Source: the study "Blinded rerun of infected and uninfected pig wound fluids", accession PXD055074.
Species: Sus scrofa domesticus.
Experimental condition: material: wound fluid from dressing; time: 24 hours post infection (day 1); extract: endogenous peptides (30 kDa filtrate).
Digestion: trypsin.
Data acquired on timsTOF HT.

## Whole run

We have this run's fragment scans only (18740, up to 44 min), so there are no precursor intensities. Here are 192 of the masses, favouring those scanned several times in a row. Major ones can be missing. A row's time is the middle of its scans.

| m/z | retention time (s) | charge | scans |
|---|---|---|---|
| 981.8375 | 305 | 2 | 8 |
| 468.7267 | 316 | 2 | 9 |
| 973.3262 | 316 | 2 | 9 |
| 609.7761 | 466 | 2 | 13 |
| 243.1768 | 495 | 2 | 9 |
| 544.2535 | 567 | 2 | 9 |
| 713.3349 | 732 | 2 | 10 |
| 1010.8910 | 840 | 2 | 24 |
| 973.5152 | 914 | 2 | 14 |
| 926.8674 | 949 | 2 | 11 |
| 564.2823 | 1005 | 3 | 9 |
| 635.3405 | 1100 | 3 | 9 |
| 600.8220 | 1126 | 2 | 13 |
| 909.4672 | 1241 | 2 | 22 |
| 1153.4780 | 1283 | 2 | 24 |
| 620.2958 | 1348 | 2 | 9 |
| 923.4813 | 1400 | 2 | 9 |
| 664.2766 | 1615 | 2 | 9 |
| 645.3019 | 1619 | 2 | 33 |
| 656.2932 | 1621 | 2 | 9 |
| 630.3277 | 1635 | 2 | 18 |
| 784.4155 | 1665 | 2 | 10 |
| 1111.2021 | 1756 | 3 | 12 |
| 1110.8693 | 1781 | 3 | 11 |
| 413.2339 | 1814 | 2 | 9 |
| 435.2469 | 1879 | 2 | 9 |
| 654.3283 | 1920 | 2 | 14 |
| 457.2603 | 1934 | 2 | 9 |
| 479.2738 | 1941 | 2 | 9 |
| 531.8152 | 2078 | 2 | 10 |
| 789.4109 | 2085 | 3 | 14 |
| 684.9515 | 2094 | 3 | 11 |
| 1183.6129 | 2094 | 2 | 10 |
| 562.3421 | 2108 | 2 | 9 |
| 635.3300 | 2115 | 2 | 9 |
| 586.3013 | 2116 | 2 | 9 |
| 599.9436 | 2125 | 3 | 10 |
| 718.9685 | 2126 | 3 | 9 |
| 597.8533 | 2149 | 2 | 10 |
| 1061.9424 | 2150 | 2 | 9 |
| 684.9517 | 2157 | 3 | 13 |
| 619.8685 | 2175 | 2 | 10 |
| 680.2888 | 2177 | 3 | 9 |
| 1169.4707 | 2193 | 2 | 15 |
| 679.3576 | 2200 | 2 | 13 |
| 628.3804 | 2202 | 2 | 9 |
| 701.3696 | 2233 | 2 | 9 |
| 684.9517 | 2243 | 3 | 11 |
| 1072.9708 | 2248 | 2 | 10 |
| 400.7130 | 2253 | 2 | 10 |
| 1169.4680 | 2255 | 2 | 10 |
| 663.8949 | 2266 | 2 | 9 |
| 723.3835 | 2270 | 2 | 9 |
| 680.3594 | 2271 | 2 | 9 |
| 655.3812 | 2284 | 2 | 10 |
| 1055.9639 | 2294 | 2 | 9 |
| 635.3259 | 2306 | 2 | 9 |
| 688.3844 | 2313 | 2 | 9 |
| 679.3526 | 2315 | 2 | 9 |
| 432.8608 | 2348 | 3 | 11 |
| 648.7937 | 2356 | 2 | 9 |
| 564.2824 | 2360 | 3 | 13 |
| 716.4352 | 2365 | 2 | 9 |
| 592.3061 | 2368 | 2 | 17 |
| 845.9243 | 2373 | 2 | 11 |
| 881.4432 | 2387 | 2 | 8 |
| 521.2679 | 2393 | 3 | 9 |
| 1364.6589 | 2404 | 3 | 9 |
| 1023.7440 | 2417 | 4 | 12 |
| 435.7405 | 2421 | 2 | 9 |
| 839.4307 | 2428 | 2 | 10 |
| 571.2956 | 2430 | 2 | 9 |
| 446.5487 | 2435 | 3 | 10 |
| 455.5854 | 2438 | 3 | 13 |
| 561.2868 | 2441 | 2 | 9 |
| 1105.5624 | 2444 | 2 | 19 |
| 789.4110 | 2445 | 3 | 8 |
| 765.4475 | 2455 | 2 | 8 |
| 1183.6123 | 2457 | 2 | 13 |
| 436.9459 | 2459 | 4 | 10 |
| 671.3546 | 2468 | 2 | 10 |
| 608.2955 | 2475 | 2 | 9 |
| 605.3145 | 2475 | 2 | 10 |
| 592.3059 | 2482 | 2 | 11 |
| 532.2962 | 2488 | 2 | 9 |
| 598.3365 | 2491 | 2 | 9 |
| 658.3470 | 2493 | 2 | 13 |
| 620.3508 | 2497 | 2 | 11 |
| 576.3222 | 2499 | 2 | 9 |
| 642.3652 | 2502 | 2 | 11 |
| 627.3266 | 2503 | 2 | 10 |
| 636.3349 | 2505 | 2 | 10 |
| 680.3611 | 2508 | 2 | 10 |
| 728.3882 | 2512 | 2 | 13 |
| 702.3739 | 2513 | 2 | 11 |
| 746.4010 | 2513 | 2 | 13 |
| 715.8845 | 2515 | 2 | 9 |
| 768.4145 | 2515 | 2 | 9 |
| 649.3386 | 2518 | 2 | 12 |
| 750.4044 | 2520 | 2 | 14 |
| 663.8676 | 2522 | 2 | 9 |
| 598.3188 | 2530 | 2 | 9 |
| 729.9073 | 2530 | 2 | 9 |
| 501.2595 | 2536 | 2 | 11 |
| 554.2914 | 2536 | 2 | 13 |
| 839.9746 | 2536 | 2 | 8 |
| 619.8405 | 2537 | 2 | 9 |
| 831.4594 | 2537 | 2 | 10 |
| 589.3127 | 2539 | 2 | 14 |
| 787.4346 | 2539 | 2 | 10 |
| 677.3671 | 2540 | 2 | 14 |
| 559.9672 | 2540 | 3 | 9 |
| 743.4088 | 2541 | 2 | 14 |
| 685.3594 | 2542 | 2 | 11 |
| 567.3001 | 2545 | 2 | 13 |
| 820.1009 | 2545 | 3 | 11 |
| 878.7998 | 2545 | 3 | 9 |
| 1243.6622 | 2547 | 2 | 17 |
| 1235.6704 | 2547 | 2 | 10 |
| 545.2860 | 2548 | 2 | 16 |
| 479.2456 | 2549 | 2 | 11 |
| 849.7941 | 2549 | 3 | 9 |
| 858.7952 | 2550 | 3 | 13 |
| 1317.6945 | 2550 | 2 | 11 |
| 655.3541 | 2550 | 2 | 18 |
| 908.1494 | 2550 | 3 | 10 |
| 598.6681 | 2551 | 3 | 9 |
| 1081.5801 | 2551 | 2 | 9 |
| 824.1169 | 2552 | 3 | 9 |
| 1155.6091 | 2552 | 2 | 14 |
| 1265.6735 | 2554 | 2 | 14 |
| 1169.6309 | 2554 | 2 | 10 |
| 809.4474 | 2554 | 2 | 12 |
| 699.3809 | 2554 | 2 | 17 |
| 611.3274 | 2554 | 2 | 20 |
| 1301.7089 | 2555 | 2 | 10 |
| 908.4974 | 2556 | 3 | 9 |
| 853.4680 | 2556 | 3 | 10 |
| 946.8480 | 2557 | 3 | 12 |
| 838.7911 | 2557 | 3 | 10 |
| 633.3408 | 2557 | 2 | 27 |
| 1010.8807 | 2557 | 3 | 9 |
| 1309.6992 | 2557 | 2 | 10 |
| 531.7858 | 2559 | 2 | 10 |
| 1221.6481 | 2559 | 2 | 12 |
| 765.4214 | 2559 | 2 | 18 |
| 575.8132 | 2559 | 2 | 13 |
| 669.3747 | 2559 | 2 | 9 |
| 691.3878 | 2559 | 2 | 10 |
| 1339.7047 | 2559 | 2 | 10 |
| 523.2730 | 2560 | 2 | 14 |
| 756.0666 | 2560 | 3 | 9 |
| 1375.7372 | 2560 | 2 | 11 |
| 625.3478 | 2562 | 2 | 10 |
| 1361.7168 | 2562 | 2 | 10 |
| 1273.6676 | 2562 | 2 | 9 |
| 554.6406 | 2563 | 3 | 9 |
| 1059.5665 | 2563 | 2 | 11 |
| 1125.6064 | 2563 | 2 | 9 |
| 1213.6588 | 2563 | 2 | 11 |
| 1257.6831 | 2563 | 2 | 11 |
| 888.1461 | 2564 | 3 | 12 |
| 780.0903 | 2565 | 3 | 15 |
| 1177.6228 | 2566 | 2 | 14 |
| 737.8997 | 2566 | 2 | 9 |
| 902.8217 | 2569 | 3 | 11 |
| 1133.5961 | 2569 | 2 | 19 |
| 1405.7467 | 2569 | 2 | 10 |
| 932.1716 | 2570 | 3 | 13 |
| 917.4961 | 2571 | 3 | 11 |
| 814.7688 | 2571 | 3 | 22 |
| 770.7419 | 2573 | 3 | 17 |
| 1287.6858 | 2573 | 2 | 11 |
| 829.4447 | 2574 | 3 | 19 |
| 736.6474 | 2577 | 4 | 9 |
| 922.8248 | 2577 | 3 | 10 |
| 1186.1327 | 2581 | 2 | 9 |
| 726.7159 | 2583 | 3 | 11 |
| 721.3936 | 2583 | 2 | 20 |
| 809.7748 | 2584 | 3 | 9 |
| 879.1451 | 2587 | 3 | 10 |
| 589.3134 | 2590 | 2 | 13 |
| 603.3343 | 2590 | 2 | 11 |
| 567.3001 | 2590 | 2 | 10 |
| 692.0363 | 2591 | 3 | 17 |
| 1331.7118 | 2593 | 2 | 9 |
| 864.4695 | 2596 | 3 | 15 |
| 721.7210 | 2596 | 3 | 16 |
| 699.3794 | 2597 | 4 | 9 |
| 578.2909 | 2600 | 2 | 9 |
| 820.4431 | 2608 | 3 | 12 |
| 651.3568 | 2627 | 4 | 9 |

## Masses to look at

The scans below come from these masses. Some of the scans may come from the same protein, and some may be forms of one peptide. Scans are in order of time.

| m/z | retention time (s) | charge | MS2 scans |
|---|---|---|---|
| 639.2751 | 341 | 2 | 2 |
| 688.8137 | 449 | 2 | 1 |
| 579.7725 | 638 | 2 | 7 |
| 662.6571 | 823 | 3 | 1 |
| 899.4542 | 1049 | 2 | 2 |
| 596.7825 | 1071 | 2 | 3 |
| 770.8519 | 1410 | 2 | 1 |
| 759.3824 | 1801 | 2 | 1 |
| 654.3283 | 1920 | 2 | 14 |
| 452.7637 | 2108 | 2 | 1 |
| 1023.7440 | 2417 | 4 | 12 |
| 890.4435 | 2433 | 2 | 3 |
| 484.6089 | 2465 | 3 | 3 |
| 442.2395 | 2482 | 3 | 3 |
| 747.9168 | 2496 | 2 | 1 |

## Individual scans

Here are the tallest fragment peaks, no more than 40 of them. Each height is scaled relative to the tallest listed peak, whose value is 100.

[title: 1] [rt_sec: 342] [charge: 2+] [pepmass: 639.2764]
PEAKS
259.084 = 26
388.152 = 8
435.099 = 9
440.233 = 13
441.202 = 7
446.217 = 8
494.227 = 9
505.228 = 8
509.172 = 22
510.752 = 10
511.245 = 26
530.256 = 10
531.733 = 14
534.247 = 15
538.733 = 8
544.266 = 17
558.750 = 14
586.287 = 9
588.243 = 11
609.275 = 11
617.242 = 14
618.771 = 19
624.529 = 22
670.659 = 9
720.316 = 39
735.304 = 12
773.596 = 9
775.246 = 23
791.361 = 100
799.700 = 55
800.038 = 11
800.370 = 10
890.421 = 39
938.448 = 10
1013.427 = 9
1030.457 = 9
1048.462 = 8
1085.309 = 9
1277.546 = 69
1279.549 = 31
Labelled peaks: y9 = 791.361, precursor = 1277.546, y8 = 720.316, y10 = 890.421, b2 = 259.084, b11 2+ = 544.266, y6 = 534.247, b10-NH3 = 1013.427, b10 = 1030.457
Shortlist:
#1 EEEVAGEAKSGGD (confidence 0.99)
From: Gamma-synuclein (A0A4X1VGJ5)

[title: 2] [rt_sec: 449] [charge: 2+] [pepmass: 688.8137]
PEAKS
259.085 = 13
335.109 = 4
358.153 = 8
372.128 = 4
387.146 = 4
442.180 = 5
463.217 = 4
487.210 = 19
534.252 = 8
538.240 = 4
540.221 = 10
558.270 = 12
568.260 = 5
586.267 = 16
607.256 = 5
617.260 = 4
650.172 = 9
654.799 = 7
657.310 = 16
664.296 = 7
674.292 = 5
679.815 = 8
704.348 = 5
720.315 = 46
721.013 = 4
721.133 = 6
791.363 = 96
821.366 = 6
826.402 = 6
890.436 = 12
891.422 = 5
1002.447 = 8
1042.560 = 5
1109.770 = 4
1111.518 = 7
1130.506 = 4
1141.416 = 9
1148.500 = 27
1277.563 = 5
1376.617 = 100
Against scan 1, this peptide measures about 99.07 Da heavier. The peaks in common include that scan's y6, y8, y9 and y10. Moved by the same mass: that scan's b2 to 358.153 (b3 here).
Labelled peaks: precursor = 1376.617, y9 = 791.363, y8 = 720.315, y12 = 1148.500, b4 = 487.210, b5 = 586.267, b6 = 657.310, y10 = 890.436, a5 = 558.270, y6 = 534.252, b3 = 358.153, precursor-H2O 2+ = 679.815, y11-NH3 = 1002.447, b11-H2O = 1111.518, b5-H2O = 568.260, y13 = 1277.563, y5 = 463.217, y12-H2O = 1130.506, y4 = 335.109
Shortlist:
#1 VEEEVAGEAKSGGD (confidence 0.99)
From: Gamma-synuclein (A0A4X1VGJ5)

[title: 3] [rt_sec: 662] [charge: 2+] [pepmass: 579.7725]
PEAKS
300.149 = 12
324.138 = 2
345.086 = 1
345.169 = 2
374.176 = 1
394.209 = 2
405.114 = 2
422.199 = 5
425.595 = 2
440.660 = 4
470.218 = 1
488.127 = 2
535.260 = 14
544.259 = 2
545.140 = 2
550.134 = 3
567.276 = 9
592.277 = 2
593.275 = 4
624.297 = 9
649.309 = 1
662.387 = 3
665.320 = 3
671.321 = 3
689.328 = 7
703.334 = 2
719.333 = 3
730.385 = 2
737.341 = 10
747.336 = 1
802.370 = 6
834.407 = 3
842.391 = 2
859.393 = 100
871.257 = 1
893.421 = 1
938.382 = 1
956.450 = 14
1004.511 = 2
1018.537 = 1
Labelled peaks: no assignments
Shortlist: no peptide assigned

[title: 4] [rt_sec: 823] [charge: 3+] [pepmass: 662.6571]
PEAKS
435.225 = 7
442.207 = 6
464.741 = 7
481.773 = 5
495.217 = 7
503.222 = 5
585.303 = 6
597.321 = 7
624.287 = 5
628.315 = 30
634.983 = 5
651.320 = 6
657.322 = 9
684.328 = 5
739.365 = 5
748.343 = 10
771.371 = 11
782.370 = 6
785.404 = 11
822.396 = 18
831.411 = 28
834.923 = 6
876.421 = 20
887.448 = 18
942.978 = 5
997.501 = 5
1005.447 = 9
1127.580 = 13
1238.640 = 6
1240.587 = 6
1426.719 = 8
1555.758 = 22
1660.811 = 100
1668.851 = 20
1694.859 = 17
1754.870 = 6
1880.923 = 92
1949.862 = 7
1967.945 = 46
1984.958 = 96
Labelled peaks: y15 = 1660.811, b17 = 1880.923, y8 = 876.421, y15-NH3 2+ = 822.396, y16 2+ = 887.448, b15 = 1694.859, y7 = 748.343, y9 = 1005.447, y14 2+ = 782.370, b11 = 1238.640, b13-H2O 2+ = 739.365, b12 2+ = 684.328, y9 2+ = 503.222
Shortlist:
#1 N[Deamidated]PLPSKETIEQEKQAGES (confidence 0.90)
From: Thymosin beta-4 (TMSB4, Q95274)

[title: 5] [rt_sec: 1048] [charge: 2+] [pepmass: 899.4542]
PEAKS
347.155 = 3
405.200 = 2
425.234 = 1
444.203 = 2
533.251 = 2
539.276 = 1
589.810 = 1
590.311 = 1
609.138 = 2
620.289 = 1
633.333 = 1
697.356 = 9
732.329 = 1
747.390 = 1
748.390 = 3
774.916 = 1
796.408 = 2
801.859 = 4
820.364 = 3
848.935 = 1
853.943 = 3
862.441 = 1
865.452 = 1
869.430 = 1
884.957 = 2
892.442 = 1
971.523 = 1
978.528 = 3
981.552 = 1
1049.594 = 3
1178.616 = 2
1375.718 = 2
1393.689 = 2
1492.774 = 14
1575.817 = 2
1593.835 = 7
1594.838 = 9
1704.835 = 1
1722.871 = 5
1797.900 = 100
Labelled peaks: precursor = 1797.900, b15 = 1492.774, b16 isotope = 1594.838, b7 = 697.356, b16 = 1593.835, b17 = 1722.871, b11 = 1049.594, b10 = 978.528, y8 = 820.364, b14-H2O = 1375.718, b16-H2O = 1575.817, y4 = 405.200, b12 = 1178.616, b14 = 1393.689, int(ESQV) = 444.203, y5 = 533.251, b12 2+ isotope = 590.311, b9 = 865.452, y7-NH3 = 732.329, b12 2+ = 589.810, b5 = 539.276, y6 = 620.289, b17-H2O = 1704.835, b13 2+ = 633.333
Shortlist:
#1 SPRPTSAPAIAESQVTEG (confidence 0.99)
From: Protein 4.1 (A0A8D0T4P3)

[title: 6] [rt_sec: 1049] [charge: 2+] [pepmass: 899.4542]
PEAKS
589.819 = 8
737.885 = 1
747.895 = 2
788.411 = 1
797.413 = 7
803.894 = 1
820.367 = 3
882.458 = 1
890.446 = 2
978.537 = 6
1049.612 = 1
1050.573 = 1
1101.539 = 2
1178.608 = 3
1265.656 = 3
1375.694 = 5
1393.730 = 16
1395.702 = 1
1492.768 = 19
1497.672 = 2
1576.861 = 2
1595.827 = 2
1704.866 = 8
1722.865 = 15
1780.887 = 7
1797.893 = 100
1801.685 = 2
The same precursor as scan 5 and at about the same time. Shared peaks include that scan's b10, b12, b12 2+, b15, b17 and y8.
Labelled peaks: precursor = 1797.893, b15 = 1492.768, b14 = 1393.730, b17 = 1722.865, b17-H2O = 1704.866, b12 2+ = 589.819, b16 2+ = 797.413, b10 = 978.537, b14-H2O = 1375.694, y8 = 820.367, b13 = 1265.656, b12 = 1178.608, y11 = 1101.539, y16-H2O = 1595.827, precursor-H2O 2+ = 890.446, b16-H2O 2+ = 788.411, b15-H2O 2+ = 737.885
Shortlist:
#1 SPRPTSAPAIAESQVTEG (confidence 0.99)
From: Protein 4.1 (A0A8D0T4P3)

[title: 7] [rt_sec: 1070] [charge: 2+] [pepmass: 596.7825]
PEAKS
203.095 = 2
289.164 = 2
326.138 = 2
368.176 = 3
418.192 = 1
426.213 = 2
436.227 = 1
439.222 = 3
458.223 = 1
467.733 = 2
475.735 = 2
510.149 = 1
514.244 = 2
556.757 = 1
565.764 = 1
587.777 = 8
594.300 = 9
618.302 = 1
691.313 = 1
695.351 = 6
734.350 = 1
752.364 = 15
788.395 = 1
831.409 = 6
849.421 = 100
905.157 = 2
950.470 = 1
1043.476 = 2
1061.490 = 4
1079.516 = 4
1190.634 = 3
Labelled peaks: y9 = 849.421, y8 = 752.364, y6 = 594.300, precursor-H2O 2+ = 587.777, y9-H2O = 831.409, y7 = 695.351, y11 = 1079.516, y11-H2O = 1061.490, y8-NH3 2+ = 368.176, y3 = 289.164, b3-H2O = 326.138, y10 2+ = 475.735, y4 = 436.227, y8-H2O = 734.350, y10 = 950.470
Shortlist:
#1 [Acetyl]-AETPGTGTFGGR (confidence 0.99)
From: a variant or close relative of Coagulation factor XIII A chain (F13A1, A0A8D0SF31)

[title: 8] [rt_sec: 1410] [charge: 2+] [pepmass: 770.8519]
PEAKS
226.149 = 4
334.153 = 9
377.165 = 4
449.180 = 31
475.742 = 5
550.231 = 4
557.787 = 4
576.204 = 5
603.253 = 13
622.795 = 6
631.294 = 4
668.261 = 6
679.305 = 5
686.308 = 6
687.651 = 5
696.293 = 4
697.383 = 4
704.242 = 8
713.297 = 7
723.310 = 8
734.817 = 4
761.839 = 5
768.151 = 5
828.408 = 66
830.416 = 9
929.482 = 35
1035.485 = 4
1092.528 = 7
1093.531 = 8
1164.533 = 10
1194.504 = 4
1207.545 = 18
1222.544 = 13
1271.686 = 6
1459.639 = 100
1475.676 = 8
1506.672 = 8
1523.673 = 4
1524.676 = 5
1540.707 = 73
Labelled peaks: precursor = 1540.707, y8 = 828.408, b3 = 449.180, y11 = 1207.545, y6 = 603.253, b9 = 1164.533, b2 = 334.153, y10 isotope = 1093.531, y10 = 1092.528, b5 = 713.297, precursor-H2O 2+ = 761.839, b8 = 1035.485, b10 2+ = 631.294, y4 = 377.165
Shortlist:
#1 FWDYTPKPEPSSS (confidence 0.99)
From: Apolipoprotein C-III (APOC3, P27917)

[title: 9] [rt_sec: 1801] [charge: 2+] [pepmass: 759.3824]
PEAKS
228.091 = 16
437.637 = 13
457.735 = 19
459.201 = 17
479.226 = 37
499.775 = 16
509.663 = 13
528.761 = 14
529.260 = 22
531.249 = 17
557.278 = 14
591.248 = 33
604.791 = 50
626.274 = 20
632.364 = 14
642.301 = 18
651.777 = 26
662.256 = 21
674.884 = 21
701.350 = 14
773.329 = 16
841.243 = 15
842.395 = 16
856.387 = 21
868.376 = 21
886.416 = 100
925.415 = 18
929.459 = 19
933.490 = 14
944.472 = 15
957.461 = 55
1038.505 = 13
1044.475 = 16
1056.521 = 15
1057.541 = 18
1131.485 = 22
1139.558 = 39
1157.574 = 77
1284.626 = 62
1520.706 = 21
Labelled peaks: b8 = 886.416, b11 = 1157.574, b13-NH3 = 1284.626, b9 = 957.461, b11-H2O = 1139.558, a9 = 929.459, b10 isotope = 1057.541, b4 = 459.201, b7 = 773.329, b10 = 1056.521, y7 = 632.364, b10-H2O = 1038.505
Shortlist:
#1 TVEEAENIAVTSGVV (confidence 0.90)
From: Gamma-synuclein (A0A4X1VGJ5)

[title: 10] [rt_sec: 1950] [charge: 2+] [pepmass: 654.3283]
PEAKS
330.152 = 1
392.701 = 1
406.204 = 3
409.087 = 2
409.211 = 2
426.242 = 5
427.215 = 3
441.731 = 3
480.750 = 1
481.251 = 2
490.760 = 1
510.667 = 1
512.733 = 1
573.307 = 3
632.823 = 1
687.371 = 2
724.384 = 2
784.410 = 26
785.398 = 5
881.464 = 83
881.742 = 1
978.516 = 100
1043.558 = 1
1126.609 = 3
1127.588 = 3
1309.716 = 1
Labelled peaks: y9 = 978.516, y8 = 881.464, y7 = 784.410, y4 = 426.242, y5 = 573.307, int(PPPN) = 406.204, y6 = 687.371, y9-NH3 2+ = 481.251, y4-NH3 = 409.211, y7 2+ = 392.701, b3 = 330.152
Shortlist:
#1 [Gln->pyro-Glu]-QAFPPPNFPGPR (confidence 0.90)
From: a variant or close relative of Prophenin and tritrpticin precursor (P51524)

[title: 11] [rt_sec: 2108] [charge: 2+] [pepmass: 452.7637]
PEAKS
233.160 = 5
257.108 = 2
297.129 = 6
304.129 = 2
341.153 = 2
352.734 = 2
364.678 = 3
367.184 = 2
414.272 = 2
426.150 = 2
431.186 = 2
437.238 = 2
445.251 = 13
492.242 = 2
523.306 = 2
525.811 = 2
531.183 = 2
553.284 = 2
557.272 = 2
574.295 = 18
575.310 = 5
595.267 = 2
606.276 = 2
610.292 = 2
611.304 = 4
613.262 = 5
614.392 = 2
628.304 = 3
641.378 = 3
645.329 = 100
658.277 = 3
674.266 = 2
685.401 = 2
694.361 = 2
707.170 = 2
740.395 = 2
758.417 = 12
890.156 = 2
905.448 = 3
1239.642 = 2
Labelled peaks: no assignments
Shortlist: unidentified

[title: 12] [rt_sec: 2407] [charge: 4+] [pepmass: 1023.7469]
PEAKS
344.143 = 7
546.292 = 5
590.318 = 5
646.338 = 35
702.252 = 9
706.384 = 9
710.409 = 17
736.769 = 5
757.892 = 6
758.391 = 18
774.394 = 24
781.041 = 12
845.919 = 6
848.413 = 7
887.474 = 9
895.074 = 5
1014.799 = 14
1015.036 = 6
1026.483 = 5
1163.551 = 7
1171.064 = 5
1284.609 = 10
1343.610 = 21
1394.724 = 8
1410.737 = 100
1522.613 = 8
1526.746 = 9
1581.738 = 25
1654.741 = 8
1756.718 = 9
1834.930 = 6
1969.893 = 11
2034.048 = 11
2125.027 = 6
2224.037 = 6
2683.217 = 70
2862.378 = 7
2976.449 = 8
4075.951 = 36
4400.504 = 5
Labelled peaks: y13 = 1410.737, y6 = 646.338, y7 = 774.394, y8 = 887.474, b18-NH3 2+ = 845.919
Shortlist:
#1 AETPGTGAAFGGRRALPPNTSNAEENDPPTVELQGGLM[Oxidation]PR (confidence 0.60)
#2 something unlisted (confidence 0.40)
From: Coagulation factor XIII A chain (F13A1, A0A8D0SF31), if the peptide is right

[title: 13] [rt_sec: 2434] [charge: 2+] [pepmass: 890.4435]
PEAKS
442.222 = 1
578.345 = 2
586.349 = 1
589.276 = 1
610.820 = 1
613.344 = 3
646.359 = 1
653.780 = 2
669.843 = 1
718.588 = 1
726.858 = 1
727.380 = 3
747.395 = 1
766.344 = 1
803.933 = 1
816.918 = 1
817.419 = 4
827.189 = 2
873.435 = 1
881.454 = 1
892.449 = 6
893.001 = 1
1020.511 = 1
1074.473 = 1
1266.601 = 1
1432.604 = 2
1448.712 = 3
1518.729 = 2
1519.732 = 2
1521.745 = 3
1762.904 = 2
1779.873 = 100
Labelled peaks: precursor = 1779.873, b16 = 1448.712, b6 = 613.344, b8 = 727.380, b17 = 1519.732, precursor-H2O 2+ = 881.454, y14 = 1266.601, b18 2+ = 816.918, y6 = 589.276
Shortlist:
#1 AAWGKVGGQAGAHGAEALE (confidence 0.90)
From: Hemoglobin subunit alpha (HBA, P01965) (or a close relative)

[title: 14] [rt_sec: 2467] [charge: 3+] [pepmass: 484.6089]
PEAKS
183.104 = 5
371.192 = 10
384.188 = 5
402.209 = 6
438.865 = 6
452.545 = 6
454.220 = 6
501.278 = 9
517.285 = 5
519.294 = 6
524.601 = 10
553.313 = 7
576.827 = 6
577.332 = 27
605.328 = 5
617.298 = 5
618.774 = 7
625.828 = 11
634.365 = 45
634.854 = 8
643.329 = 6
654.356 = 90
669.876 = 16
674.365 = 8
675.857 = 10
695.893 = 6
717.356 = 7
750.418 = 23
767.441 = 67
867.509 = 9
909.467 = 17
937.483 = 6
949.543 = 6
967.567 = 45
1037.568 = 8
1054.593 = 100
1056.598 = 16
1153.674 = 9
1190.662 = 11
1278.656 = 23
Labelled peaks: y9 = 1054.593, y5 = 654.356, y6 = 767.441, y11 2+ = 634.365, y8 = 967.567, y10 2+ = 577.332, y6-NH3 = 750.418, y12 2+ = 669.876, y11-NH3 2+ = 625.828, y10 = 1153.674, y9-NH3 = 1037.568, y4 = 553.313, y8-H2O = 949.543, y9-NH3 2+ = 519.294
Shortlist:
#1 LANVSTVLTSKYR (confidence 0.99)
From: Hemoglobin subunit alpha (HBA, P01965) (or a close relative)

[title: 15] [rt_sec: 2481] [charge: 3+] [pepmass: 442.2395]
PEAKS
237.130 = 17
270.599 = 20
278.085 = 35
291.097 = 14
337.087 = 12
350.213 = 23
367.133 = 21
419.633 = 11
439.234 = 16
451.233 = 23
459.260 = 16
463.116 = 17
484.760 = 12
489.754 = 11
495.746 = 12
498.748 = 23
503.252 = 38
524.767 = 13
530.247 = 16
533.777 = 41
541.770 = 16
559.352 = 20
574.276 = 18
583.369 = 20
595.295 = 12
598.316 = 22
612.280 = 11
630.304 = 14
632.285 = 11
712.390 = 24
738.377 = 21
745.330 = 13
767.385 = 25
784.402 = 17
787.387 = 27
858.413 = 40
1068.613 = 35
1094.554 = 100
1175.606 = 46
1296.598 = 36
Labelled peaks: b10 = 1094.554, b11-H2O = 1175.606, b9-H2O 2+ = 503.252, b3 = 350.213, y5 = 559.352, b2 = 237.130, b8-NH3 2+ = 439.234
Shortlist:
#1 VHLSAEEKEAVL (confidence 0.65)
#2 something unlisted (confidence 0.35)
From: Hemoglobin subunit beta (HBB, P02067) (or a close relative), if the peptide is right

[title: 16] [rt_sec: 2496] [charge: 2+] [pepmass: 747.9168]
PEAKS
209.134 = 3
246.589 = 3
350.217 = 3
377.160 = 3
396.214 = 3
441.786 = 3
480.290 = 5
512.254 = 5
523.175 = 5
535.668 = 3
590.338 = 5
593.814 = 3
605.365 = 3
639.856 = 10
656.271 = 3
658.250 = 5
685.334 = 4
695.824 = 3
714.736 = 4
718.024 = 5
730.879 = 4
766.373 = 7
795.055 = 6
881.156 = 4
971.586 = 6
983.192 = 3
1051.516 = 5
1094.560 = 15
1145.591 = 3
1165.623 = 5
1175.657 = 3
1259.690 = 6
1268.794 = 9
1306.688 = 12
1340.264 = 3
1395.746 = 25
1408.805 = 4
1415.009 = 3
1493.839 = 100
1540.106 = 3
Labelled peaks: y13 = 1395.746, b10 = 1094.560, b12 = 1306.688, b7 = 766.373, b9 2+ = 512.254, b3 = 350.217, y11 = 1145.591, a2 = 209.134
Shortlist:
#1 VHLSAEEKEAVLGL (confidence 0.80)
#2 something unlisted (confidence 0.20)
From: Hemoglobin subunit beta (HBB, P02067) (or a close relative), if the peptide is right

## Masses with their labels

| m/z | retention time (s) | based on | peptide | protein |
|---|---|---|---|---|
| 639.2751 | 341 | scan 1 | EEEVAGEAKSGGD | Gamma-synuclein (A0A4X1VGJ5) |
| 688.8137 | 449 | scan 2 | VEEEVAGEAKSGGD | Gamma-synuclein (A0A4X1VGJ5) |
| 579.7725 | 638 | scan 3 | unknown | - |
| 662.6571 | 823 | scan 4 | N[Deamidated]PLPSKETIEQEKQAGES | TMSB4 |
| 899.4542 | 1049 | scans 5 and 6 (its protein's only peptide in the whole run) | SPRPTSAPAIAESQVTEG | Protein 4.1 (A0A8D0T4P3) (rests on one peptide) |
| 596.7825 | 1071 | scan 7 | [Acetyl]-AETPGTGTFGGR | a variant or close relative of F13A1 |
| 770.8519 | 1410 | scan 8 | FWDYTPKPEPSSS | APOC3 |
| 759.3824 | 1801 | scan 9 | TVEEAENIAVTSGVV | Gamma-synuclein (A0A4X1VGJ5) |
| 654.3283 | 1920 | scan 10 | [Gln->pyro-Glu]-QAFPPPNFPGPR | a variant or close relative of Prophenin and tritrpticin precursor (P51524) |
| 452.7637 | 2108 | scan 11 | unknown | - |
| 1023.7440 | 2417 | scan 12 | AETPGTGAAFGGRRALPPNTSNAEENDPPTVELQGGLM[Oxidation]PR (uncertain) | F13A1, if the peptide is right |
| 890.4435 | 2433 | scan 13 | AAWGKVGGQAGAHGAEALE | HBA (or a close relative) |
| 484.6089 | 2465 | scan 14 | LANVSTVLTSKYR | HBA (or a close relative) |
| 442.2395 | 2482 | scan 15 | VHLSAEEKEAVL (uncertain) | HBB (or a close relative), if the peptide is right |
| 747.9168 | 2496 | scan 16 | VHLSAEEKEAVLGL (uncertain) | HBB (or a close relative), if the peptide is right |

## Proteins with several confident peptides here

- Scans 1, 2 and 9: 3 peptides of Gamma-synuclein (A0A4X1VGJ5). These scans cover residues 119-133 and 151-164 of its 164 residues.
- Scans 13 and 14: 2 peptides of Hemoglobin subunit alpha (HBA, P01965). These scans cover residues 12-30 and 129-141 of its 141 residues.